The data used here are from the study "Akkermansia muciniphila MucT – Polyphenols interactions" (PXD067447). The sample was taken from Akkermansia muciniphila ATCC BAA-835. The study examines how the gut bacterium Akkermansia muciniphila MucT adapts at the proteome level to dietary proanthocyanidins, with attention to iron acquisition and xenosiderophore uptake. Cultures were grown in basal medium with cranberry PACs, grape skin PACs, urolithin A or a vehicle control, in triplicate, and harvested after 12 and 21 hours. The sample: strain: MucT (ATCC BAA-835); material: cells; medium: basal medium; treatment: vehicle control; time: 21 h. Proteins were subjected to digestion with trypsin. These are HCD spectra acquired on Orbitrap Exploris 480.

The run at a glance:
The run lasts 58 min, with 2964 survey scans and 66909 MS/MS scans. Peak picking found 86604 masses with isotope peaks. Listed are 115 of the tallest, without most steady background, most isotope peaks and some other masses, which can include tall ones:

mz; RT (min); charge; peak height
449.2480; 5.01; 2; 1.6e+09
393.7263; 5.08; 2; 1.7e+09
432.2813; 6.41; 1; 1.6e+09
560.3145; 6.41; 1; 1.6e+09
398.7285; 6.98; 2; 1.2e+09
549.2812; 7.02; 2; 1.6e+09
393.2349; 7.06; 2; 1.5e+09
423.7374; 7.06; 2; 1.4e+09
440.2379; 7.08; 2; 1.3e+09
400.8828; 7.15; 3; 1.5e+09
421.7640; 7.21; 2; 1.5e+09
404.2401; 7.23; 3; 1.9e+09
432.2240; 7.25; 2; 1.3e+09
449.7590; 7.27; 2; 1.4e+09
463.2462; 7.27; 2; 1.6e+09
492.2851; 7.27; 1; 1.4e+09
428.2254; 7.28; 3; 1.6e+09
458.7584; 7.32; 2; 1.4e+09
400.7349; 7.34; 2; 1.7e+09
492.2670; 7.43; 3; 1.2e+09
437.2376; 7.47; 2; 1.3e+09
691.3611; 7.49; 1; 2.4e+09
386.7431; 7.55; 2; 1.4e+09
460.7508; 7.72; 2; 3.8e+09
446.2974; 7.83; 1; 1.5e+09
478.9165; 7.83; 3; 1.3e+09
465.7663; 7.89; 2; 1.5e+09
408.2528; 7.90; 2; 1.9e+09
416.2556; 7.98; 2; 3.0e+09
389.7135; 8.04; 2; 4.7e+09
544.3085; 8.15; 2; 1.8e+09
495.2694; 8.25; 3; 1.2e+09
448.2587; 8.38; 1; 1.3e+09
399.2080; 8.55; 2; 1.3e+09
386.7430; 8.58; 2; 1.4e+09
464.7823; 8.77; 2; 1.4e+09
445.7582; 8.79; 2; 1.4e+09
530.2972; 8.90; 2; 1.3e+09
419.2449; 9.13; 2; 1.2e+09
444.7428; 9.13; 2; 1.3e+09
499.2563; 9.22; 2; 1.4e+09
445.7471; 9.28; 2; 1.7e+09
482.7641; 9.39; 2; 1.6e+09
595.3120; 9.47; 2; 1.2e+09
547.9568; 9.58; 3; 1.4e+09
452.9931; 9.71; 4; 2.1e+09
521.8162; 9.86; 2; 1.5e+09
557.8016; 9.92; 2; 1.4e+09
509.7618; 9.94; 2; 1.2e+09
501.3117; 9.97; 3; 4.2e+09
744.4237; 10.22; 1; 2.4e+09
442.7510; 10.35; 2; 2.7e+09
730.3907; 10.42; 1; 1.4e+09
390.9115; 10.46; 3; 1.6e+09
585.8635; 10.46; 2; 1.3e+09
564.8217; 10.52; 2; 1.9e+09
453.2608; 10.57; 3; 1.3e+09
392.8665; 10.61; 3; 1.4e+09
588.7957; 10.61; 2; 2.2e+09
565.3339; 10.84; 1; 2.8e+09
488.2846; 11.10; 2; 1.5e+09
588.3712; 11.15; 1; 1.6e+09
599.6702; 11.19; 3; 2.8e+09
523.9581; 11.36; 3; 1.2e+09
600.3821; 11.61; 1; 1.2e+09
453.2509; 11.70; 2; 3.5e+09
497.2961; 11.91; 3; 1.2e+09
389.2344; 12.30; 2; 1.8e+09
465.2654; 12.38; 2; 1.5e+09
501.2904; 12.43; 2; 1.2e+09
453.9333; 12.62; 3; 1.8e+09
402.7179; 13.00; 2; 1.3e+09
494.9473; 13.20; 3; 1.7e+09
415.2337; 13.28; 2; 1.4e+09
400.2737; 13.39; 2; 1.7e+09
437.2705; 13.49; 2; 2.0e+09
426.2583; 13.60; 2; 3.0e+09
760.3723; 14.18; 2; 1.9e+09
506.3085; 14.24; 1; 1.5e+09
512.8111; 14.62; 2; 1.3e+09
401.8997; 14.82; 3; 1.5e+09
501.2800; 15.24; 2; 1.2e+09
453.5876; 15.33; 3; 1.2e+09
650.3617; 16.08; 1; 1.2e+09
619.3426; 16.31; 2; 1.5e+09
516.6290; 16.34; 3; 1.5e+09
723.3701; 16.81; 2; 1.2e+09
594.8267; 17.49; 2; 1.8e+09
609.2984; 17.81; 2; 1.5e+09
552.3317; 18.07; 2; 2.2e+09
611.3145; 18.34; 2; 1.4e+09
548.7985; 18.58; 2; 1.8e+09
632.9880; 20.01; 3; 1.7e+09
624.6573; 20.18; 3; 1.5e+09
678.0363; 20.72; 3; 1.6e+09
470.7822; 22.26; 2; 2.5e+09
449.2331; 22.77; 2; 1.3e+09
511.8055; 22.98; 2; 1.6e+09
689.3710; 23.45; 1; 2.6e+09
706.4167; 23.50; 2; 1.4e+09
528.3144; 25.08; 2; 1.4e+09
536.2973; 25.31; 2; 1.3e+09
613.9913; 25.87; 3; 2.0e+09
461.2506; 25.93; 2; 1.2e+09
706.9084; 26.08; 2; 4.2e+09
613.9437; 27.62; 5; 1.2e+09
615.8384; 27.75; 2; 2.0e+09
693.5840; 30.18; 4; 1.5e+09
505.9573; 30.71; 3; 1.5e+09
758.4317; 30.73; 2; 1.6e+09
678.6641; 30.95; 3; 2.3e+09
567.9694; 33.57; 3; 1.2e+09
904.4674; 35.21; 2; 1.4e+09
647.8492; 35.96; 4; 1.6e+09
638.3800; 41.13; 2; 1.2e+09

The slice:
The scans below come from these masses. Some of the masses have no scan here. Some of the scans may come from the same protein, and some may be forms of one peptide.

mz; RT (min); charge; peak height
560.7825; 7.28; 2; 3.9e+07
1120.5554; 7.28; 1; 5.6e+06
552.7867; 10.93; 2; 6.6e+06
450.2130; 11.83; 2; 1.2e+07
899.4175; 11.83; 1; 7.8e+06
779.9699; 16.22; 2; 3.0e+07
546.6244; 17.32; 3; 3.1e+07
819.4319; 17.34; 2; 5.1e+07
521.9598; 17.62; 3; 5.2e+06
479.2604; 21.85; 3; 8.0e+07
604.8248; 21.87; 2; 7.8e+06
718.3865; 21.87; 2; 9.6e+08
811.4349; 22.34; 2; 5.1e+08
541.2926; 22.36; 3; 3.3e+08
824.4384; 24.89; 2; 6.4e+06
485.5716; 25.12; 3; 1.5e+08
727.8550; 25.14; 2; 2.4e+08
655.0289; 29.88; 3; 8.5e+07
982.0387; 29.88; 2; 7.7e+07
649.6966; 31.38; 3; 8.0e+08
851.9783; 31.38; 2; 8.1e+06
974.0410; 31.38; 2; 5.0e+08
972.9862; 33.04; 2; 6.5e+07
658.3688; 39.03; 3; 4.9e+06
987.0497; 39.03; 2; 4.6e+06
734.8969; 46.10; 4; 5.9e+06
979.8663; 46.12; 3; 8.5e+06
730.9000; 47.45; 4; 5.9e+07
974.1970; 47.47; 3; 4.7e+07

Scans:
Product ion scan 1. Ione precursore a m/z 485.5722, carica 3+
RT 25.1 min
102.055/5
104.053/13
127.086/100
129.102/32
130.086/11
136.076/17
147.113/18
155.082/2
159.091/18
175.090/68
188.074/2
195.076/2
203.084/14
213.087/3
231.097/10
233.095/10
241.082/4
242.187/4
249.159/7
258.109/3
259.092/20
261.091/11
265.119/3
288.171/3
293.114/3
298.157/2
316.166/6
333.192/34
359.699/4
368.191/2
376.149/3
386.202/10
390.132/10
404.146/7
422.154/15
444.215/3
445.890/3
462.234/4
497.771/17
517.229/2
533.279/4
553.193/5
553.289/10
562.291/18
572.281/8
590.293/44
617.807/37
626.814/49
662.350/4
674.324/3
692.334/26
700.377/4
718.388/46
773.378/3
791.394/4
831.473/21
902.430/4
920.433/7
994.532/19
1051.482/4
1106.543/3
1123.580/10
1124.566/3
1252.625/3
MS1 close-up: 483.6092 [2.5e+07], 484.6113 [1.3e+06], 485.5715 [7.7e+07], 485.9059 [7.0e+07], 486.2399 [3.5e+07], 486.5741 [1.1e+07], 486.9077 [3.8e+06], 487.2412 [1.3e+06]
Explained peaks:
imm. E 102.06
imm. M 104.05
y1-H2O 129.10
y1-NH3 130.09
imm. Y 136.08
y1 147.11
imm. W 159.09
a2 175.09
b2 203.08
internal EE-CO 231.10
internal ME-CO 233.10
internal EE-H2O 241.08
internal IK 242.19
internal GAE 258.11
internal EE 259.09
internal ME 261.09
internal EY-CO 265.12
internal EY 293.11
y2-NH3 316.17
y2 333.19
y6²⁺ 359.70
internal KGAE 386.20
internal MEE 390.13
internal EEY-H2O 404.15
internal EEY 422.15
y3 462.23
y8²⁺ 497.77
internal MEEY 553.19
y9-H2O²⁺ 553.29
y9²⁺ 562.29
y5-H2O 572.28
y5 590.29
y10-H2O²⁺ 617.81
y10²⁺ 626.81
y11²⁺ 692.33
y6-H2O 700.38
y6 718.39
y7 831.47
y8 994.53
y9-NH3 1106.54
y9 1123.58
y10 1252.63
First choice: AMEEYIKGAEWK (confidence 0.99)

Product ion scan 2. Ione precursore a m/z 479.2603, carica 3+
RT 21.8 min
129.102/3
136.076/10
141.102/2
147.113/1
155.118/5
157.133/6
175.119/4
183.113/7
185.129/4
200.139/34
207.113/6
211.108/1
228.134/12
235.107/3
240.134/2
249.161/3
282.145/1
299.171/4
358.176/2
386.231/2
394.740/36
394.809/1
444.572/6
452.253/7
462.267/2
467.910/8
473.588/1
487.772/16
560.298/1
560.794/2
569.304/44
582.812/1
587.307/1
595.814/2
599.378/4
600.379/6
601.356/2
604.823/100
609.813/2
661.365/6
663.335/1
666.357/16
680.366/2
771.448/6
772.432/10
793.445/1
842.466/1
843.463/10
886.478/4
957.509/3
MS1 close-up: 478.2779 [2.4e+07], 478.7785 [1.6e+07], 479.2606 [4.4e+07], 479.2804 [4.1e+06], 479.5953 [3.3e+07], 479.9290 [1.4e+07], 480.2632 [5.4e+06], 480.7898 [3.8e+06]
Explained peaks:
imm. Y 136.08
internal LA-CO 157.13
y1 175.12
internal LA 185.13
a2 200.14
internal AY-CO 207.11
b2-NH3 211.11
b2 228.13
internal AY 235.11
b3-NH3 282.15
b3 299.17
y7-NH3²⁺ 386.23
y7²⁺ 394.74
y8²⁺ 452.25
y4 462.27
p-NH3³⁺ 473.59
y9²⁺ 487.77
y10-H2O²⁺ 560.30
y10-NH3²⁺ 560.79
y10²⁺ 569.30
y11-H2O²⁺ 595.81
y11²⁺ 604.82
y12²⁺ 661.37
y7-NH3 771.45
y8-NH3 886.48
y9-NH3 957.51
First choice: NLAYADGLRVSTR (confidence 0.99)

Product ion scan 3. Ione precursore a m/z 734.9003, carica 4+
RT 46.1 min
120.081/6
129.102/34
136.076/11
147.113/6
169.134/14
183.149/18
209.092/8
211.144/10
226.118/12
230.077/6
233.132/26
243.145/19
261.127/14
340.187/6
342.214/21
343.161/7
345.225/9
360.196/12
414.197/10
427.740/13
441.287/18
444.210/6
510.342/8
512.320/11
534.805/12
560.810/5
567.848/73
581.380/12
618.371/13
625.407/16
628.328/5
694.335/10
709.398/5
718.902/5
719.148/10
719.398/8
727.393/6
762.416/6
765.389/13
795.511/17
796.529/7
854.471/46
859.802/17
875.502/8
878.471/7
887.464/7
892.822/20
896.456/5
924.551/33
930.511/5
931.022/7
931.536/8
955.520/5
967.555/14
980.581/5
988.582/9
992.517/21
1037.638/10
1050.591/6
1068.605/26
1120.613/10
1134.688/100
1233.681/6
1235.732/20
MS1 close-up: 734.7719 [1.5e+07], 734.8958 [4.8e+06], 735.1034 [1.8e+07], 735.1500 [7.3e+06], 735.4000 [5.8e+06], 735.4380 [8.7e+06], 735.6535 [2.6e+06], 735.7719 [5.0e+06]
Explained peaks:
imm. Y 136.08
a2 233.13
b2 261.13
y3 345.23
b3 360.20
y10²⁺ 560.81
p-CH4SO⁴⁺ 718.90
p-CH4SO⁴⁺ 13C 719.15
p-CH4SO⁴⁺ 13C2 719.40
y7 765.39
y24³⁺ 859.80
y8 878.47
y25³⁺ 892.82
y26³⁺ 930.51
y9 992.52
y10 1120.61
First choice: M[Oxidation]LVNTTDRAPALGYAILKNLAYADGLR (confidence 0.90)
Probable co-eluting peptide: NKVVAINDLTPIETIAHLLK/3 at m/z 734.77, with y1 147.11, b2 243.15, b3 342.21, y4 510.34, b5 512.32, y5 581.38, b6 625.41, y7 795.51, b8 854.47, y8 924.55, b9 967.56, y9 1037.64, b10 1068.61, y10 1134.69, y11 1235.73

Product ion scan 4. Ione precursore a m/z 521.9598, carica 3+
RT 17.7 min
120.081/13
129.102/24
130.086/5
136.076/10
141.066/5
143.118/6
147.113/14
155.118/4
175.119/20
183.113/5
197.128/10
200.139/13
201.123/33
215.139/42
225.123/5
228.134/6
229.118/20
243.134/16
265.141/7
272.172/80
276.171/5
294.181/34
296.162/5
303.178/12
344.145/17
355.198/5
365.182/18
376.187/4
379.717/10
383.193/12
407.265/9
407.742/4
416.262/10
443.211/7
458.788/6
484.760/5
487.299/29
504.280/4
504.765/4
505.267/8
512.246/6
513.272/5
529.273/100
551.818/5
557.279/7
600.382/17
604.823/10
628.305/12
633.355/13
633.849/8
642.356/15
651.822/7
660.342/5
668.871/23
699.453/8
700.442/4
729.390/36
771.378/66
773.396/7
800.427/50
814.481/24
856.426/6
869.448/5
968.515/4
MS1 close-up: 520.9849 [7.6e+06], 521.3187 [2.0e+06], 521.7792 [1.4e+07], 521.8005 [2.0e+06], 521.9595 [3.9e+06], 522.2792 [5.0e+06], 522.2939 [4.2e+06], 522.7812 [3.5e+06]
Relative to scan 2, this peptide measures about 128.10 Da heavier. Recurring here: scan 2's b2. Moved by the same mass, divided by the ion's charge: scan 2's y7²⁺ to 458.79 (y8²⁺ here), y9²⁺ to 551.82 (y10²⁺ here), y10²⁺ to 633.36 (y11²⁺ here), y11²⁺ to 668.87 (y12²⁺ here).
Explained peaks:
y1-H2O 129.10
y1-NH3 130.09
imm. Y 136.08
y1 147.11
a2 200.14
b2 228.13
y8²⁺ 458.79
y10²⁺ 551.82
y11²⁺ 633.36
y12²⁺ 668.87
First choice: NLAYADGLRVSTRK (confidence 0.90)
Probable co-eluting peptide: ELASLPEQR/2 at m/z 521.78, with y1 175.12, b2 243.13, y2 303.18, y4 529.27, y5 642.36, y6 729.39, y7 800.43

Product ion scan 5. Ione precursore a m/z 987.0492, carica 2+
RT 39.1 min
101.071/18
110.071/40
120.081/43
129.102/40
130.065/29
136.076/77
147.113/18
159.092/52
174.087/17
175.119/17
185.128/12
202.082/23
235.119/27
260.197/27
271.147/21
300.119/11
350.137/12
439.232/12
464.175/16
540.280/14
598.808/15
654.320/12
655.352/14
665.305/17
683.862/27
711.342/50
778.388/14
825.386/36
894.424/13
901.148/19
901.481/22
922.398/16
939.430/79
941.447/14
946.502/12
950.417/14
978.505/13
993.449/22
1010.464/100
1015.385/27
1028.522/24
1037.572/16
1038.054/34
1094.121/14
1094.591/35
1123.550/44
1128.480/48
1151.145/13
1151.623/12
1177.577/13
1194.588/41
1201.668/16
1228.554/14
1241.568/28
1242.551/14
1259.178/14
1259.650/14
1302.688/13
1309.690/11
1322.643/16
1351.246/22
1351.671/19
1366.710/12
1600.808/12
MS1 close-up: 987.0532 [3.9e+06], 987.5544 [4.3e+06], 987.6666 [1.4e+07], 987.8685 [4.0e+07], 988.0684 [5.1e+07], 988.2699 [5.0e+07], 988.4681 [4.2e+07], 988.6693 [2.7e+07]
Explained peaks: no assignments
First choice: no peptide assigned

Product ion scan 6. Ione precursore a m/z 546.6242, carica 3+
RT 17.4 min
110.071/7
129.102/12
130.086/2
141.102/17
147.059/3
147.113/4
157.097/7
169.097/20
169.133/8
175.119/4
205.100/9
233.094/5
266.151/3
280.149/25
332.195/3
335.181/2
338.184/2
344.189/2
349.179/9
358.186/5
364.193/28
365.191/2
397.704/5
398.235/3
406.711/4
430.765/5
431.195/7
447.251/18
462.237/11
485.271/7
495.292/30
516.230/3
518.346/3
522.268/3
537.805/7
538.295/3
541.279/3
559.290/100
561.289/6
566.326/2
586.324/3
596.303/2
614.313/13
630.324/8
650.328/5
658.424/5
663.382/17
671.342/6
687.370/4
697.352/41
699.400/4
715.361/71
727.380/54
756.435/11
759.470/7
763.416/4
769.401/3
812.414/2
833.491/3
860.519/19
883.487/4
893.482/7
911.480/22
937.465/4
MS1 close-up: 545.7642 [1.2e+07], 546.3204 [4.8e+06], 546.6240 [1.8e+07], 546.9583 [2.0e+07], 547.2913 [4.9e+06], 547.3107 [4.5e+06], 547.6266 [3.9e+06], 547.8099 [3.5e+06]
Explained peaks:
y1-H2O 129.10
y1-NH3 130.09
internal PA-CO 141.10
y1 147.11
internal PA 169.10
internal PAP 266.15
y5²⁺ 280.15
y7-CH4SO²⁺ 332.20
b7-H2O²⁺ 349.18
b7²⁺ 358.19
y7²⁺ 364.19
b8-H2O²⁺ 397.70
b8²⁺ 406.71
y4 462.24
b5 485.27
y5-CH4SO 495.29
y5 559.29
y6-CH4SO 566.33
b6-H2O 596.30
b6 614.31
y6 630.32
y7-CH4SO 663.38
a7 687.37
b7-H2O 697.35
b7 715.36
y7 727.38
b8 812.41
a9 883.49
b9 911.48
First choice: KADGLETPVPAPPAM[Oxidation]K (confidence 0.99)

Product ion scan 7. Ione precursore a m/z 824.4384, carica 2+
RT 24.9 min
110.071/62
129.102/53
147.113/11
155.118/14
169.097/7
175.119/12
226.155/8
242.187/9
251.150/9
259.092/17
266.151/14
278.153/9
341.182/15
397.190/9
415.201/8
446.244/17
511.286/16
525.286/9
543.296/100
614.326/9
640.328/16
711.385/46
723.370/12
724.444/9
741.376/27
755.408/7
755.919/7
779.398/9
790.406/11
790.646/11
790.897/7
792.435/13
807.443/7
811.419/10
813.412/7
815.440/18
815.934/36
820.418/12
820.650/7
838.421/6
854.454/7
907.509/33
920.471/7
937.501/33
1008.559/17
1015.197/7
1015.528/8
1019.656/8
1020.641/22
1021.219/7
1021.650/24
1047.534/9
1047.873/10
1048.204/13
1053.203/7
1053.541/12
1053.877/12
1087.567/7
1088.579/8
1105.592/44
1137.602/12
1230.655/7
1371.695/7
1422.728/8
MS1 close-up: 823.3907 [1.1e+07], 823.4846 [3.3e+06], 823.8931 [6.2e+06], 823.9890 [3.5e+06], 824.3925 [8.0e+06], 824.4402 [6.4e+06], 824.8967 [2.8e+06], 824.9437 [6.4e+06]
Explained peaks:
y1-H2O 129.10
y1 147.11
b1 155.12
internal PA 169.10
b2 226.16
internal PAP 266.15
y2 278.15
b3 341.18
internal PPAM 397.19
y4 446.24
b5 511.29
y5 543.30
y6 614.33
b6 640.33
y7 711.39
b7-H2O 723.37
b7 741.38
p-H2O²⁺ 815.44
p-NH3²⁺ 815.93
b8-H2O 820.42
b8 838.42
y9 907.51
b9-NH3 920.47
b9 937.50
y10 1008.56
b11-H2O 1087.57
b11-H2O 13C 1088.58
b11 1105.59
y11 1137.60
y14 1422.73
First choice: [Delta:H(2)C(2)]-KADGLETPVPAPPAMK (confidence 0.70); or other (confidence 0.30)

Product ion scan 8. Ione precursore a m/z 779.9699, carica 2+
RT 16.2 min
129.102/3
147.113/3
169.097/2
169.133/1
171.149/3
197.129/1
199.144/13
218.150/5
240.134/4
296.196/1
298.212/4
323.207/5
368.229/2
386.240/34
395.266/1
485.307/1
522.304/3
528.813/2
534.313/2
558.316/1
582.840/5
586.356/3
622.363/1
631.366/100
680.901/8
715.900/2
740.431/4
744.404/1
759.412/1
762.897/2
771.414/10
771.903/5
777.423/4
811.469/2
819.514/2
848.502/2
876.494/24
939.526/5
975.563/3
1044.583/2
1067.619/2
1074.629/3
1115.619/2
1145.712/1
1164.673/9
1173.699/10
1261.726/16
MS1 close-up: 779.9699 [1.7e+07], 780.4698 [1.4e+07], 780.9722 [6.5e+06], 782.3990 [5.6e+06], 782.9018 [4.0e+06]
Explained peaks:
y1-H2O 129.10
y1 147.11
internal AP 169.10
internal VP-CO 169.13
a2 171.15
internal VP 197.13
b2 199.14
y2 218.15
internal AAP 240.13
internal VVP 296.20
b3 298.21
internal PPK 323.21
y4-H2O 368.23
y4 386.24
b4 395.27
y5 485.31
internal PPKGAA 522.30
b12-H2O²⁺ 528.81
y12²⁺ 534.31
y13²⁺ 582.84
y14-H2O²⁺ 622.36
y14²⁺ 631.37
y15²⁺ 680.90
y8 740.43
y9 811.47
b9 819.51
y11 939.53
y12 1067.62
b12 1074.63
y13 1164.67
b13 1173.70
y14 1261.73
First choice: VVVPPKGAAPSAVPAAK (confidence 0.99)

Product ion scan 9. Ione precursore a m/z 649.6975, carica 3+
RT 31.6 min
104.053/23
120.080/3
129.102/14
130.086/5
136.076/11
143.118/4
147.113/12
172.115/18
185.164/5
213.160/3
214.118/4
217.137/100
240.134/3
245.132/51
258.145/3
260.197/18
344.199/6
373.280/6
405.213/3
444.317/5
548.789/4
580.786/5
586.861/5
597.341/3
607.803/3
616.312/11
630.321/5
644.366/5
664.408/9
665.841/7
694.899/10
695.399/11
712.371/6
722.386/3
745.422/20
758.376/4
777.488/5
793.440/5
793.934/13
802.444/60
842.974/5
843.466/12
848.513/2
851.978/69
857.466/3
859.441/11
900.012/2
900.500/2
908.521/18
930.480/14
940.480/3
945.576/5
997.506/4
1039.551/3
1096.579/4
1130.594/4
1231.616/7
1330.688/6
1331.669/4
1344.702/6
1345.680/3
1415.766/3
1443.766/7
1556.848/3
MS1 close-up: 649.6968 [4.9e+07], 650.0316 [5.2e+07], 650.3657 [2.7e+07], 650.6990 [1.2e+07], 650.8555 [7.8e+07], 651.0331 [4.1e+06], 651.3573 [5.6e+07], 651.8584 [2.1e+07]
Explained peaks:
imm. M 104.05
y1-H2O 129.10
y1-NH3 130.09
imm. Y 136.08
y1 147.11
internal LV-CO 185.16
internal LV 213.16
internal VN 214.12
a2 217.14
internal APA 240.13
b2 245.13
y2 260.20
b3 344.20
y3 373.28
internal ALGY 405.21
y4 444.32
y11²⁺ 586.86
y6 664.41
y13²⁺ 694.90
y13²⁺ 13C 695.40
y14²⁺ 745.42
y7 777.49
y15-H2O²⁺ 793.44
y15-NH3²⁺ 793.93
y15²⁺ 802.44
y16-H2O²⁺ 842.97
y16-NH3²⁺ 843.47
y16²⁺ 851.98
y17-NH3²⁺ 900.01
y17²⁺ 908.52
y9 945.58
First choice: MLVNTTDRAPALGYAILK (confidence 0.99)

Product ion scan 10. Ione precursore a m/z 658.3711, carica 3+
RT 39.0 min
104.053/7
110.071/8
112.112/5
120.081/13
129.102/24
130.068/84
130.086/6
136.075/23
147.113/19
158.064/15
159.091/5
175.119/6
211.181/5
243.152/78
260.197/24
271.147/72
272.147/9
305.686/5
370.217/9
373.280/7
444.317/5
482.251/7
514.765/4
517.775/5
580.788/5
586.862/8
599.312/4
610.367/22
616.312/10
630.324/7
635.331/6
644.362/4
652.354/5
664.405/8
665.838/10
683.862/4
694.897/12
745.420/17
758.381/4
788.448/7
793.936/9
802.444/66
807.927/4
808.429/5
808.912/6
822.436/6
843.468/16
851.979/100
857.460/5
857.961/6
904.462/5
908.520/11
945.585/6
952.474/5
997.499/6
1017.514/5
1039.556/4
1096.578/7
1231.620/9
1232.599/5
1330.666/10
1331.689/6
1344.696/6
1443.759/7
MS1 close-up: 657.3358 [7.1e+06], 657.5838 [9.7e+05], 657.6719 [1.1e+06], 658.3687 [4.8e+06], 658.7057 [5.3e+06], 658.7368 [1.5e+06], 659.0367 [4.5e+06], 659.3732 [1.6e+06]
Compared with scan 9, this peptide measures about 26.02 Da heavier. Recurring here: scan 9's y6, y9, y11²⁺, y13²⁺, y14²⁺, y15²⁺, y16²⁺ and y17²⁺. Moved by the same mass: scan 9's b2 to 271.15, b3 to 370.22.
Explained peaks:
imm. M 104.05
y1-H2O 129.10
a1 130.07
y1-NH3 130.09
imm. Y 136.08
y1 147.11
b1 158.06
a2 243.15
y2 260.20
b2 271.15
b3 370.22
y3 373.28
y4 444.32
b9²⁺ 514.77
y11²⁺ 586.86
y6 664.41
b13²⁺ 683.86
y13²⁺ 694.90
y14²⁺ 745.42
y15-NH3²⁺ 793.94
y15²⁺ 802.44
y16-NH3²⁺ 843.47
y16²⁺ 851.98
b16²⁺ 857.46
b16²⁺ 13C 857.96
y17²⁺ 908.52
y9 945.59
First choice: [Delta:H(2)C(2)]-MLVNTTDRAPALGYAILK (confidence 0.85); or other (confidence 0.15)

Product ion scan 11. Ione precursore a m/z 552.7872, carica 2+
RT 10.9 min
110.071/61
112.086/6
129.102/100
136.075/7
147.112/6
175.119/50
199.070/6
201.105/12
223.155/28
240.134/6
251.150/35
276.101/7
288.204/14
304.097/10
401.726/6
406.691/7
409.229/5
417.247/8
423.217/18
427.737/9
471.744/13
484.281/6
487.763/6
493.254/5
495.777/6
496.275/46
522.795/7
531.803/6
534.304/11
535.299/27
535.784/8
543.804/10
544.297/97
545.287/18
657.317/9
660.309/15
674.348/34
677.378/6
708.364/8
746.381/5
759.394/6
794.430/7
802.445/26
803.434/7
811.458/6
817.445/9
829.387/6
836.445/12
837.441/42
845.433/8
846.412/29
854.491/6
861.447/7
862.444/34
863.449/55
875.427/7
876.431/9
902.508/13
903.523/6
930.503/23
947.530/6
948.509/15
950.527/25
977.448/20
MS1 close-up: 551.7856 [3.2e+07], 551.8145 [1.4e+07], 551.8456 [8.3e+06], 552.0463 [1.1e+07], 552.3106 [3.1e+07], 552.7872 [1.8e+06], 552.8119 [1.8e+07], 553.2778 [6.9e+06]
Explained peaks:
imm. H 110.07
y1-H2O 129.10
y1 147.11
y7²⁺ 423.22
y4 545.29
y7 845.43
First choice: KMSVNNHFK (confidence 0.90)

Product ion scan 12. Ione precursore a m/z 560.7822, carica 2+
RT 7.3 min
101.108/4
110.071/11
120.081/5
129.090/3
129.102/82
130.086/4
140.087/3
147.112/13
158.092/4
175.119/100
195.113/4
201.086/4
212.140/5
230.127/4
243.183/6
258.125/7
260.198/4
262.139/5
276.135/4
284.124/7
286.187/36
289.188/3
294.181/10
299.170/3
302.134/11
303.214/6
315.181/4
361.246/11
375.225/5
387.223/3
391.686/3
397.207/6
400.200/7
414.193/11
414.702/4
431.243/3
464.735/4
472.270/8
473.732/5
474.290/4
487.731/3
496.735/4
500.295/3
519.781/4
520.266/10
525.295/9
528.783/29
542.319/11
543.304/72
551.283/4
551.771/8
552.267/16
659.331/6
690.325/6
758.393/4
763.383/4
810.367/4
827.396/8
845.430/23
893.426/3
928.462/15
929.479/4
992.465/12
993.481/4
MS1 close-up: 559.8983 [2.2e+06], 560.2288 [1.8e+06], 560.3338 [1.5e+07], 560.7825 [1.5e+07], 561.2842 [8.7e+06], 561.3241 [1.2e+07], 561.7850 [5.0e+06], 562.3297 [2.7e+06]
Explained peaks:
a1 101.11
imm. H 110.07
imm. F 120.08
y1-H2O 129.10
y1-NH3 130.09
y1 147.11
b2-CH4SO 212.14
b2-H2O 258.13
b2 276.14
y2 294.18
b3-CH4SO 299.17
b7²⁺ 414.19
y7-NH3²⁺ 414.70
y3 431.24
y8-CH4SO²⁺ 464.74
b8²⁺ 487.73
y8²⁺ 496.74
p-CH4SO²⁺ 528.78
p-H2O²⁺ 551.77
p-NH3²⁺ 552.27
y5 659.33
b6 690.33
y6 758.39
b7-CH4SO 763.38
b7-NH3 810.37
b7 827.40
y7 845.43
y8-CH4SO 928.46
y8 992.47
First choice: KM[Oxidation]SVNNHFK (confidence 0.99)

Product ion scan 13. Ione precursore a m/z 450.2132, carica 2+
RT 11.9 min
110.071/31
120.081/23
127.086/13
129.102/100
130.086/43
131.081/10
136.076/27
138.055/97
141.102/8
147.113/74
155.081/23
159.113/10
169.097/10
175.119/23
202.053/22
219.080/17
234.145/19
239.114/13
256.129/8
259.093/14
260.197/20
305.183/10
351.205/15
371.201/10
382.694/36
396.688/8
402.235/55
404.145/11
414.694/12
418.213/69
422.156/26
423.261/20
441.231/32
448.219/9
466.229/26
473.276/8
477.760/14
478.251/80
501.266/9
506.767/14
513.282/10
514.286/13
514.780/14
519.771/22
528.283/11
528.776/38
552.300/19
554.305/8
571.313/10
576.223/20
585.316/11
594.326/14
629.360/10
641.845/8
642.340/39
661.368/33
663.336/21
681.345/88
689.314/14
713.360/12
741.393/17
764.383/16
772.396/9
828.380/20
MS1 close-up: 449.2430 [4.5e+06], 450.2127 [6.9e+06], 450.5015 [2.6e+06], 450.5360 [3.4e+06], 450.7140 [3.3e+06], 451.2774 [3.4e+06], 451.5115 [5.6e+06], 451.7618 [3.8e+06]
Explained peaks:
y1-H2O 129.10
y1-NH3 130.09
imm. Y 136.08
y1 147.11
b2-CH4SO 155.08
b2 219.08
y2 260.20
y6-CH4SO²⁺ 382.69
internal EEY-H2O 404.15
y6²⁺ 414.69
p-CH4SO²⁺ 418.21
internal EEY 422.16
y3 423.26
y4 552.30
y5-H2O 663.34
y5 681.35
b6-CH4SO 689.31
y6-CH4SO 764.38
y6 828.38
First choice: AM[Oxidation]EEYIK (confidence 0.99)

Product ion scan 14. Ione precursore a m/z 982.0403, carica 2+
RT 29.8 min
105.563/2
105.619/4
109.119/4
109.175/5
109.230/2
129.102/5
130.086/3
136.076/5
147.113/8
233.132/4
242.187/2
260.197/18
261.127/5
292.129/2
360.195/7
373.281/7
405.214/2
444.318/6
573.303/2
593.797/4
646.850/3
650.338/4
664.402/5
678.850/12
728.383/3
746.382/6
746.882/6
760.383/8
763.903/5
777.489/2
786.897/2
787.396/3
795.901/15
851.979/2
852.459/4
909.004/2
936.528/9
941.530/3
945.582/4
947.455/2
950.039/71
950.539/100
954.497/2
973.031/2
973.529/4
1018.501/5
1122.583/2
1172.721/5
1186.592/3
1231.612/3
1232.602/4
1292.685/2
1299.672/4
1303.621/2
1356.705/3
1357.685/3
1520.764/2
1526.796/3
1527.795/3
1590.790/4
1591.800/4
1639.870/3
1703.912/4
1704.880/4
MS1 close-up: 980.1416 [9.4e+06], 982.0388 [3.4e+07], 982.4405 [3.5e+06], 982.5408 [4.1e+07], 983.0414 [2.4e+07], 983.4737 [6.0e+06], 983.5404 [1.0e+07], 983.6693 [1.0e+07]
Relative to scan 9, the neutral mass is about 16.00 Da heavier. Recurring here: scan 9's y1, y2, y3, y4, y6, y7, y9 and y16²⁺. Shifted by that mass: that scan's b2 to 261.13, b3 to 360.20.
Explained peaks:
y1-H2O 129.10
y1-NH3 130.09
imm. Y 136.08
y1 147.11
a2 233.13
y2-H2O 242.19
y2 260.20
b2 261.13
internal GYA 292.13
b3 360.20
y3 373.28
internal ALGY 405.21
y4 444.32
internal PALGYA 573.30
b11²⁺ 593.80
b12²⁺ 650.34
y6 664.40
b13²⁺ 678.85
b14²⁺ 760.38
y7 777.49
b15-H2O²⁺ 786.90
b15-NH3²⁺ 787.40
b15²⁺ 795.90
y16²⁺ 851.98
y9 945.58
b8 947.46
p-CH4SO²⁺ 950.04
p-CH4SO²⁺ 13C 950.54
b9-CH4SO 954.50
p-H2O²⁺ 973.03
p-NH3²⁺ 973.53
b9 1018.50
b11-CH4SO 1122.58
y11 1172.72
b11 1186.59
b12 1299.67
b13 1356.71
b15-CH4SO 1526.80
b15-CH4SO 13C 1527.80
b15 1590.79
b15 13C 1591.80
b16-CH4SO 1639.87
First choice: M[Oxidation]LVNTTDRAPALGYAILK (confidence 0.99)

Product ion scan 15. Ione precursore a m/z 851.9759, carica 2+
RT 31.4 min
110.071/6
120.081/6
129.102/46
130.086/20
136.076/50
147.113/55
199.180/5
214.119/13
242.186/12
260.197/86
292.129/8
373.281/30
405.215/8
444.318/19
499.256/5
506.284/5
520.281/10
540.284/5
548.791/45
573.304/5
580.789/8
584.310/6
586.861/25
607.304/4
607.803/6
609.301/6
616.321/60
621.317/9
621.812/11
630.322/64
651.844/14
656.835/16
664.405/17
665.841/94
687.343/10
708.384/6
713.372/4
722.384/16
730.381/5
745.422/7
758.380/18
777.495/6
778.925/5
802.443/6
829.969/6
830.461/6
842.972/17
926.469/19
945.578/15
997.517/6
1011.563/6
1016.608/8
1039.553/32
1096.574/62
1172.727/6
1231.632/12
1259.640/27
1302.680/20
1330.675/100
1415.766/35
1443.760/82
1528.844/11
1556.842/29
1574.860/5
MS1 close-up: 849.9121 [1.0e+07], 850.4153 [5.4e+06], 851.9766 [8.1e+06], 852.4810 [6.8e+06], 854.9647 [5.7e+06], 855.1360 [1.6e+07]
Against scan 9, the neutral mass is about 244.13 Da lighter. The two peak together, so the shorter may have broken off the longer in the ion source. Shared peaks include that scan's y2, y3, y4, y6, y9, y11²⁺, y14²⁺ and y15²⁺.
Explained peaks:
y1-H2O 129.10
y1-NH3 130.09
imm. Y 136.08
y1 147.11
b2 214.12
y2-H2O 242.19
y2 260.20
internal GYA 292.13
y3 373.28
internal ALGY 405.22
y4 444.32
b10²⁺ 520.28
b11²⁺ 548.79
internal PALGYA 573.30
y11²⁺ 586.86
b12-H2O²⁺ 621.32
b12-NH3²⁺ 621.81
b12²⁺ 630.32
b13-H2O²⁺ 656.84
y6 664.41
b13²⁺ 665.84
b6 687.34
b14-H2O²⁺ 713.37
b14²⁺ 722.38
a7 730.38
y14²⁺ 745.42
b7 758.38
b15²⁺ 778.93
y15²⁺ 802.44
p-H2O²⁺ 842.97
b9 926.47
y9 945.58
a10 1011.56
y10 1016.61
b10 1039.55
b11 1096.57
b12 1259.64
a13 1302.68
b13 1330.68
a14 1415.77
b14 1443.76
a15 1528.84
b15 1556.84
First choice: VNTTDRAPALGYAILK (confidence 0.99)

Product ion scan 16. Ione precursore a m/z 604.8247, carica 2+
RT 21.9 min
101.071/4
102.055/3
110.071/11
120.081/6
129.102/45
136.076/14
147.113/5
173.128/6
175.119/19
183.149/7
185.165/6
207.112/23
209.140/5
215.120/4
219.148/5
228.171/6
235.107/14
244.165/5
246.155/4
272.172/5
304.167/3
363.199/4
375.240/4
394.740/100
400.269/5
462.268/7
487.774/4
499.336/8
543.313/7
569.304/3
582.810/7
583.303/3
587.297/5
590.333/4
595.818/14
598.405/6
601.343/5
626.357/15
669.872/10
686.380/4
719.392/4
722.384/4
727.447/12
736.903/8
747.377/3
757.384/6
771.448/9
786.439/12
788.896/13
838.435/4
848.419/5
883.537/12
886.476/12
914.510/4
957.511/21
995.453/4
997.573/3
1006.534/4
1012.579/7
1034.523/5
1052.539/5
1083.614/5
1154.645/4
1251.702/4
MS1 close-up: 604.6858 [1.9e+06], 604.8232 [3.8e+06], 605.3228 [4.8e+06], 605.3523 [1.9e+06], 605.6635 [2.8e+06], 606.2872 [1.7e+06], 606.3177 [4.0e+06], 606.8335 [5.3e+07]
Compared with scan 2, the neutral mass is about 227.12 Da lighter. The two peak together, so the shorter may have broken off the longer in the ion source. The peaks in common include that scan's y1, y4, y7²⁺, y9²⁺ and y10²⁺.
Explained peaks:
imm. Y 136.08
y1 175.12
a2 207.11
b2 235.11
y3 363.20
y7²⁺ 394.74
y4 462.27
y9²⁺ 487.77
y10²⁺ 569.30
p-H2O²⁺ 595.82
y5-NH3 601.34
b7 747.38
y7-NH3 771.45
y8-NH3 886.48
y9-NH3 957.51
a10 1006.53
b10 1034.52
First choice: AYADGLRVSTR (confidence 0.99)

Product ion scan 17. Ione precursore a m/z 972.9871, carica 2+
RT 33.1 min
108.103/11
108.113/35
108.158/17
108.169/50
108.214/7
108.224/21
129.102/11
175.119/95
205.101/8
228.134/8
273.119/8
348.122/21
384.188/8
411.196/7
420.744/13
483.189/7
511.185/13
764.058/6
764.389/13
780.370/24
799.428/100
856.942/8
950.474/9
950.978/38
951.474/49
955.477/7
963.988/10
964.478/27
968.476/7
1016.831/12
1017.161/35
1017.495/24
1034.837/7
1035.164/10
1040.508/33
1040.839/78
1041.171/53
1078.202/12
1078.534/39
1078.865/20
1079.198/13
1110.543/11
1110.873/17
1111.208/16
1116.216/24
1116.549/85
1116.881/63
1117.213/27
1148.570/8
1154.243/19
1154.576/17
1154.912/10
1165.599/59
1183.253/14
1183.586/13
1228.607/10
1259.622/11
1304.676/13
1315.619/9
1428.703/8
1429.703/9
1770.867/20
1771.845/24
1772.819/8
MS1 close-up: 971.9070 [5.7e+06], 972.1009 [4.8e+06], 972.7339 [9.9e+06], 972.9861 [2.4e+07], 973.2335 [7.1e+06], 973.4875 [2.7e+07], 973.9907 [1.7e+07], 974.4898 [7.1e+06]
Explained peaks:
y1 175.12
a2 205.10
y2-NH3 273.12
b3 348.12
a4 483.19
b4 511.19
b6 780.37
y12²⁺ 799.43
y13²⁺ 856.94
p-H2O²⁺ 963.99
p-NH3²⁺ 964.48
y9-NH3 1148.57
y9 1165.60
y10-NH3 1304.68
b10 1315.62
b11 1428.70
b11 13C 1429.70
First choice: TMDYIRPQYFIQVDR (confidence 0.99)

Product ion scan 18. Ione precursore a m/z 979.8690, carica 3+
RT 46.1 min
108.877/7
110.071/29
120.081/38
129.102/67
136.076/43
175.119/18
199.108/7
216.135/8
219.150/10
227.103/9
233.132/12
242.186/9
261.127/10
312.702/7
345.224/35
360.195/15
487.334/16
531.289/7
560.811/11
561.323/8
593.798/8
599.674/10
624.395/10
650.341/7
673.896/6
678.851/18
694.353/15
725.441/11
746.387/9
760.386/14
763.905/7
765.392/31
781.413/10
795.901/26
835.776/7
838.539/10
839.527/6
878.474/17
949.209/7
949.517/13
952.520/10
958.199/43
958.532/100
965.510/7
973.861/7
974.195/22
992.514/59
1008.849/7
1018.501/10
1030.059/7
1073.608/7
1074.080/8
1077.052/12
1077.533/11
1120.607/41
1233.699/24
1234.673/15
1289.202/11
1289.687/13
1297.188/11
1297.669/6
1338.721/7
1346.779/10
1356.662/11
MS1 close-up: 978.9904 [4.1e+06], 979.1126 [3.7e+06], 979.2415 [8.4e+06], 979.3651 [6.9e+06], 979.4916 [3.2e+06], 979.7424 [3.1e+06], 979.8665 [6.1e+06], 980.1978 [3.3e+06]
Explained peaks:
imm. Y 136.08
y1 175.12
a2 233.13
internal LK 242.19
b2 261.13
y3 345.22
b3 360.20
y5 531.29
y10²⁺ 560.81
b11²⁺ 593.80
b12²⁺ 650.34
y12²⁺ 673.90
b13²⁺ 678.85
y6 694.35
b14²⁺ 760.39
y7 765.39
b15²⁺ 795.90
y8 878.47
p-CH4SO³⁺ 958.20
p-CH4SO³⁺ 13C 958.53
p-NH3³⁺ 973.86
p-NH3³⁺ 13C 974.20
y9 992.51
b9 1018.50
b19²⁺ 1030.06
y20²⁺ 1073.61
y10 1120.61
y11 1233.70
y24²⁺ 1289.20
y25²⁺ 1338.72
y12 1346.78
First choice: M[Oxidation]LVNTTDRAPALGYAILKNLAYADGLR as its M+1 isotope (confidence 0.99)

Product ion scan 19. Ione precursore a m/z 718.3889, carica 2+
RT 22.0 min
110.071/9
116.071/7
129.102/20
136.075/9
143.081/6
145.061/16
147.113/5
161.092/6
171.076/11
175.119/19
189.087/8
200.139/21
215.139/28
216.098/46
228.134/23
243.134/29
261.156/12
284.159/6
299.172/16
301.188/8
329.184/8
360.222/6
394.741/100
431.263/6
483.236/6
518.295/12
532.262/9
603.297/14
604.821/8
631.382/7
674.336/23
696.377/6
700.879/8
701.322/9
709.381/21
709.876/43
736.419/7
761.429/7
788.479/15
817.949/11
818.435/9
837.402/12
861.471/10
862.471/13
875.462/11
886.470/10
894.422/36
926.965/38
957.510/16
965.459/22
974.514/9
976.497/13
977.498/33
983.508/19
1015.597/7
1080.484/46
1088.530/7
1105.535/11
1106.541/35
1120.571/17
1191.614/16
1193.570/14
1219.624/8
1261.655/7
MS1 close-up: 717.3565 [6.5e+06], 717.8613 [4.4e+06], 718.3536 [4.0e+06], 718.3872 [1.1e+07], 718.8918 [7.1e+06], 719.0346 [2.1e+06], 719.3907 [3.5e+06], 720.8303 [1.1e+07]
Same neutral mass as scan 2, at another charge and at about the same time. The peaks in common include scan 2's b2, b3, y1, y7²⁺ and y11²⁺.
Explained peaks:
imm. Y 136.08
y1 175.12
a2 200.14
b2 228.13
b3 299.17
y7²⁺ 394.74
y11²⁺ 604.82
p-H2O²⁺ 709.38
p-NH3²⁺ 709.88
y7 788.48
y8-NH3 886.47
y9-NH3 957.51
b9 974.51
y10-NH3 1120.57
y11-NH3 1191.61
b12 1261.66
First choice: NLAYADGLRVSTR (confidence 0.90)
Probable co-eluting peptide: SGALEDTELSAVNK/2 at m/z 717.36, with b2 145.06, y1 147.11, b3 216.10, y2 261.16, b4 329.18, y3 360.22, y4 431.26, y5 518.30, y6 631.38, y8 861.47, y9 976.50, y10 1105.54

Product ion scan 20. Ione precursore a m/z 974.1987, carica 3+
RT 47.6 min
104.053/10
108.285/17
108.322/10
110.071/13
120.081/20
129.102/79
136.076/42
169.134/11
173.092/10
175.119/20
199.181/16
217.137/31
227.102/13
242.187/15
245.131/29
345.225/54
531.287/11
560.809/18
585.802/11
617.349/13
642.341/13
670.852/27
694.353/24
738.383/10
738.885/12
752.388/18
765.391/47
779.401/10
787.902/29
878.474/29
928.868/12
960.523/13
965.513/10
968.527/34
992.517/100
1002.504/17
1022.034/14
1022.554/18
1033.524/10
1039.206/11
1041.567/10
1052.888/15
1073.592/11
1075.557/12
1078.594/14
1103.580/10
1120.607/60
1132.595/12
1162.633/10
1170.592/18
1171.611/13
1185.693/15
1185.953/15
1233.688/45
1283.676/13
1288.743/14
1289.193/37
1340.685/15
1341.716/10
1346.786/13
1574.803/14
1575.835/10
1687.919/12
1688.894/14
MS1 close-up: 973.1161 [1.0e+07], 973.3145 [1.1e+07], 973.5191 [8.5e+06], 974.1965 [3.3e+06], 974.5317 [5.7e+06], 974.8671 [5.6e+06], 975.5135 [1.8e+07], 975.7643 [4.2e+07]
Relative to scan 3, the neutral mass is about 16.00 Da lighter. Shared peaks include scan 3's y3, y7, y8, y9, y10 and y10²⁺. Shifted by that mass: scan 3's b2 to 245.13.
Explained peaks:
imm. M 104.05
imm. Y 136.08
y1 175.12
a2 217.14
internal LK 242.19
b2 245.13
y3 345.23
y5 531.29
y10²⁺ 560.81
b11²⁺ 585.80
y11²⁺ 617.35
b12²⁺ 642.34
b13²⁺ 670.85
y6 694.35
b14²⁺ 752.39
y7 765.39
b15²⁺ 787.90
y8 878.47
p-NH3³⁺ 968.53
y9 992.52
b9 1002.50
b20²⁺ 1078.59
y10-NH3 1103.58
y10 1120.61
b11 1170.59
y11 1233.69
b12 1283.68
y24²⁺ 1289.19
b13 1340.69
y12 1346.79
b15 1574.80
First choice: MLVNTTDRAPALGYAILKNLAYADGLR (confidence 0.99)

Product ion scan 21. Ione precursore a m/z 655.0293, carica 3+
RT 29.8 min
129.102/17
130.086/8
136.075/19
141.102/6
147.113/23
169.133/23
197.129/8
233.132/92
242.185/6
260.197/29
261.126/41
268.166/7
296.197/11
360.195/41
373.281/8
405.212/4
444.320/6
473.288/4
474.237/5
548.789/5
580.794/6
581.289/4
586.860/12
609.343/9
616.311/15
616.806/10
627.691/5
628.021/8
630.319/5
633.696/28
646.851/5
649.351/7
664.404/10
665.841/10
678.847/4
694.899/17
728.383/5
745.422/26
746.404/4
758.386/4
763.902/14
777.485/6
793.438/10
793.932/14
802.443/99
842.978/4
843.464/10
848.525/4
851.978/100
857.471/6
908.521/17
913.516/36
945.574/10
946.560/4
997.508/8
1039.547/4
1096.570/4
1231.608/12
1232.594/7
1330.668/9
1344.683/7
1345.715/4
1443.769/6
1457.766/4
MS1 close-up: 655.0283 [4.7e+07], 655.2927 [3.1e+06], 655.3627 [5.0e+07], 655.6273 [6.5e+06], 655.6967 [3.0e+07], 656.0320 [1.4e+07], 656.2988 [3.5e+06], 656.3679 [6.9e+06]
The same neutral mass as scan 14, in a different charge state and at about the same time. Recurring here: that scan's y1, y2, y3, y4, y6, y7, y9 and y16²⁺.
Explained peaks:
y1-H2O 129.10
y1-NH3 130.09
imm. Y 136.08
y1 147.11
b2-CH4SO 197.13
a2 233.13
y2-H2O 242.19
y2 260.20
b2 261.13
b3-CH4SO 296.20
b3 360.20
y3 373.28
internal ALGY 405.21
y4 444.32
y9²⁺ 473.29
b4 474.24
y11²⁺ 586.86
p-CH4SO³⁺ 633.70
p-NH3³⁺ 649.35
y6 664.40
b13²⁺ 678.85
y13²⁺ 694.90
y14²⁺ 745.42
y7 777.49
y15-H2O²⁺ 793.44
y15-NH3²⁺ 793.93
y15²⁺ 802.44
y16-H2O²⁺ 842.98
y16-NH3²⁺ 843.46
y8 848.53
y16²⁺ 851.98
y17²⁺ 908.52
y9 945.57
First choice: M[Oxidation]LVNTTDRAPALGYAILK (confidence 0.99)

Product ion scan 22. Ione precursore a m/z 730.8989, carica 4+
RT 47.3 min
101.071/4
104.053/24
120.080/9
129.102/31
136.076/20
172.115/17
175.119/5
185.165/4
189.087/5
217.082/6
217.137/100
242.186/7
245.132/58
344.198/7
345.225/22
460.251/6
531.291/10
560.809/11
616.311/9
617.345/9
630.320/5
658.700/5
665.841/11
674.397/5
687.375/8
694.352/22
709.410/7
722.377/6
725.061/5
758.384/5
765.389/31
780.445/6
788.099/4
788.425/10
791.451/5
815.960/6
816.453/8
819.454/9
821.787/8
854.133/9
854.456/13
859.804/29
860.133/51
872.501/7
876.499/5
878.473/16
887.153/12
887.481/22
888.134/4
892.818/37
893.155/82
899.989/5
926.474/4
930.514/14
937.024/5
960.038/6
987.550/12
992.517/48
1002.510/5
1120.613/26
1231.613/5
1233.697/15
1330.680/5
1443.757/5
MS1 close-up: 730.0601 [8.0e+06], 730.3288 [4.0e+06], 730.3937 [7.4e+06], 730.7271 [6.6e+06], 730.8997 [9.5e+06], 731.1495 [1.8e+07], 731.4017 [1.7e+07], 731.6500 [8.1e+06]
Same neutral mass as scan 20, at another charge and at about the same time. Recurring here: scan 20's y6, y7, y8, y9, y10, y10²⁺, y11 and y11²⁺.
Explained peaks:
imm. M 104.05
imm. Y 136.08
y1 175.12
internal TD-CO 189.09
internal TD 217.08
a2 217.14
internal LK 242.19
b2 245.13
b3 344.20
y3 345.23
y4 460.25
y5 531.29
y10²⁺ 560.81
y11²⁺ 617.35
y6 694.35
y13²⁺ 709.41
y7 765.39
y22³⁺ 788.10
y15²⁺ 819.45
y23³⁺ 821.79
y24³⁺ 859.80
y24³⁺ 13C 860.13
y8 878.47
y25³⁺ 892.82
y25³⁺ 13C 893.16
y26³⁺ 930.51
y18²⁺ 960.04
y9 992.52
b9 1002.51
y10 1120.61
y11 1233.70
First choice: MLVNTTDRAPALGYAILKNLAYADGLR (confidence 0.99)

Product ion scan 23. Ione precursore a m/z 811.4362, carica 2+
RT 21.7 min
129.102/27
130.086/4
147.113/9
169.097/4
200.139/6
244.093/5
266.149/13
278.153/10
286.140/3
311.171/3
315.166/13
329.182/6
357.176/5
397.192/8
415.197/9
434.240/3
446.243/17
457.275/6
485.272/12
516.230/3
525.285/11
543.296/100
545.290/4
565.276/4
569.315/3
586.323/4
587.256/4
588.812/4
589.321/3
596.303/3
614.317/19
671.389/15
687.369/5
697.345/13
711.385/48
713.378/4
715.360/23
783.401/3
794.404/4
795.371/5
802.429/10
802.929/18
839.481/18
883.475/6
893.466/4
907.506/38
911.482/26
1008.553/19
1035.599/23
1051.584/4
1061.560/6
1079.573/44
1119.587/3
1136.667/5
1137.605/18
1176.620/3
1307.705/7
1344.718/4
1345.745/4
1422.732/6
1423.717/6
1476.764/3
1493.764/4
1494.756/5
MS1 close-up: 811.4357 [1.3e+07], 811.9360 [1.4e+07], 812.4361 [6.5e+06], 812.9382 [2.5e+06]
Relative to scan 6, this peptide measures about 15.99 Da lighter. Shared peaks include scan 6's b5, b6, b7, b9 and y1. Moved by the same mass: scan 6's y4 to 446.24, y5 to 543.30, y7 to 711.39.
Explained peaks:
y1-H2O 129.10
y1-NH3 130.09
y1 147.11
internal PA 169.10
b2 200.14
internal ADG 244.09
internal PAP 266.15
y2 278.15
internal DGL 286.14
b3 315.17
internal ADGL 357.18
internal PPAM 397.19
internal PAPPA 434.24
y4 446.24
a5 457.28
b5 485.27
y5 543.30
internal PAPPAM 565.28
a6 586.32
b12²⁺ 588.81
b6-H2O 596.30
b6 614.32
a7 687.37
b7-H2O 697.35
y7 711.39
b7 715.36
b8-H2O 794.40
p-H2O²⁺ 802.43
p-H2O²⁺ 13C 802.93
b9-H2O 893.47
y9 907.51
b9 911.48
a11 1051.58
b11-H2O 1061.56
b11 1079.57
y11-H2O 1119.59
y11 1137.61
b12 1176.62
y13 1307.71
b14 1344.72
y14 1422.73
y15 1493.76
y15 13C 1494.76
First choice: KADGLETPVPAPPAMK (confidence 0.99)

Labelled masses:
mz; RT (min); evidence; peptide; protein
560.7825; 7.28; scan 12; KM[Oxidation]SVNNHFK; Uncharacterized protein (B2UM31)
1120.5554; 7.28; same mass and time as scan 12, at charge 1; KM[Oxidation]SVNNHFK; Uncharacterized protein (B2UM31)
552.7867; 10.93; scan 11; KMSVNNHFK; Uncharacterized protein (B2UM31)
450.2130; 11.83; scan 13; AM[Oxidation]EEYIK; Uncharacterized protein (B2UM31)
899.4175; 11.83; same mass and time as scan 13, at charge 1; AM[Oxidation]EEYIK; Uncharacterized protein (B2UM31)
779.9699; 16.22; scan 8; VVVPPKGAAPSAVPAAK; Uncharacterized protein (B2UM31)
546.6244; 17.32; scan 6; KADGLETPVPAPPAM[Oxidation]K; Uncharacterized protein (B2UM31)
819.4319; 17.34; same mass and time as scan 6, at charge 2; KADGLETPVPAPPAM[Oxidation]K; Uncharacterized protein (B2UM31)
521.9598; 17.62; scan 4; NLAYADGLRVSTRK; Uncharacterized protein (B2UM31)
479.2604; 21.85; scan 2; NLAYADGLRVSTR; Uncharacterized protein (B2UM31)
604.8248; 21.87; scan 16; AYADGLRVSTR; Uncharacterized protein (B2UM31)
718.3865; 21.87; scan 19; NLAYADGLRVSTR; Uncharacterized protein (B2UM31)
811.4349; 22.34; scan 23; KADGLETPVPAPPAMK; Uncharacterized protein (B2UM31)
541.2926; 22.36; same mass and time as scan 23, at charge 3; KADGLETPVPAPPAMK; Uncharacterized protein (B2UM31)
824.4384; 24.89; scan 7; [Delta:H(2)C(2)]-KADGLETPVPAPPAMK (uncertain); Uncharacterized protein (B2UM31), if the peptide is right
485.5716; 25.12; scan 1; AMEEYIKGAEWK; Uncharacterized protein (B2UM31)
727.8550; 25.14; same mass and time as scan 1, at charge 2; AMEEYIKGAEWK; Uncharacterized protein (B2UM31)
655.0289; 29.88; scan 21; M[Oxidation]LVNTTDRAPALGYAILK; Uncharacterized protein (B2UM31)
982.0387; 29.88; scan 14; M[Oxidation]LVNTTDRAPALGYAILK; Uncharacterized protein (B2UM31)
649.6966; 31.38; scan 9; MLVNTTDRAPALGYAILK; Uncharacterized protein (B2UM31)
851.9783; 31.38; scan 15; VNTTDRAPALGYAILK; Uncharacterized protein (B2UM31)
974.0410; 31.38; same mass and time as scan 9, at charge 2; MLVNTTDRAPALGYAILK; Uncharacterized protein (B2UM31)
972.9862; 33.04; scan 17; TMDYIRPQYFIQVDR; Uncharacterized protein (B2UM31)
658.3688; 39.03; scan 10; [Delta:H(2)C(2)]-MLVNTTDRAPALGYAILK; Uncharacterized protein (B2UM31)
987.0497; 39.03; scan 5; not assigned; -
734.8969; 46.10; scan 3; M[Oxidation]LVNTTDRAPALGYAILKNLAYADGLR; Uncharacterized protein (B2UM31)
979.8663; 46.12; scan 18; M[Oxidation]LVNTTDRAPALGYAILKNLAYADGLR as its M+1 isotope; Uncharacterized protein (B2UM31)
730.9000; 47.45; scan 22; MLVNTTDRAPALGYAILKNLAYADGLR; Uncharacterized protein (B2UM31)
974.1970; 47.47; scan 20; MLVNTTDRAPALGYAILKNLAYADGLR; Uncharacterized protein (B2UM31)

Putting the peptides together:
- Scans 1, 2, 3, 4, 6, 8, 9, 10, 11, 12, 13, 14, 15, 16, 17, 18, 19, 20, 21, 22 and 23: 12 peptides of Uncharacterized protein (Amuc_1656, B2UM31). These scans cover residues 88-114 and 141-213 of its 263 residues. Scan 7 may belong here too.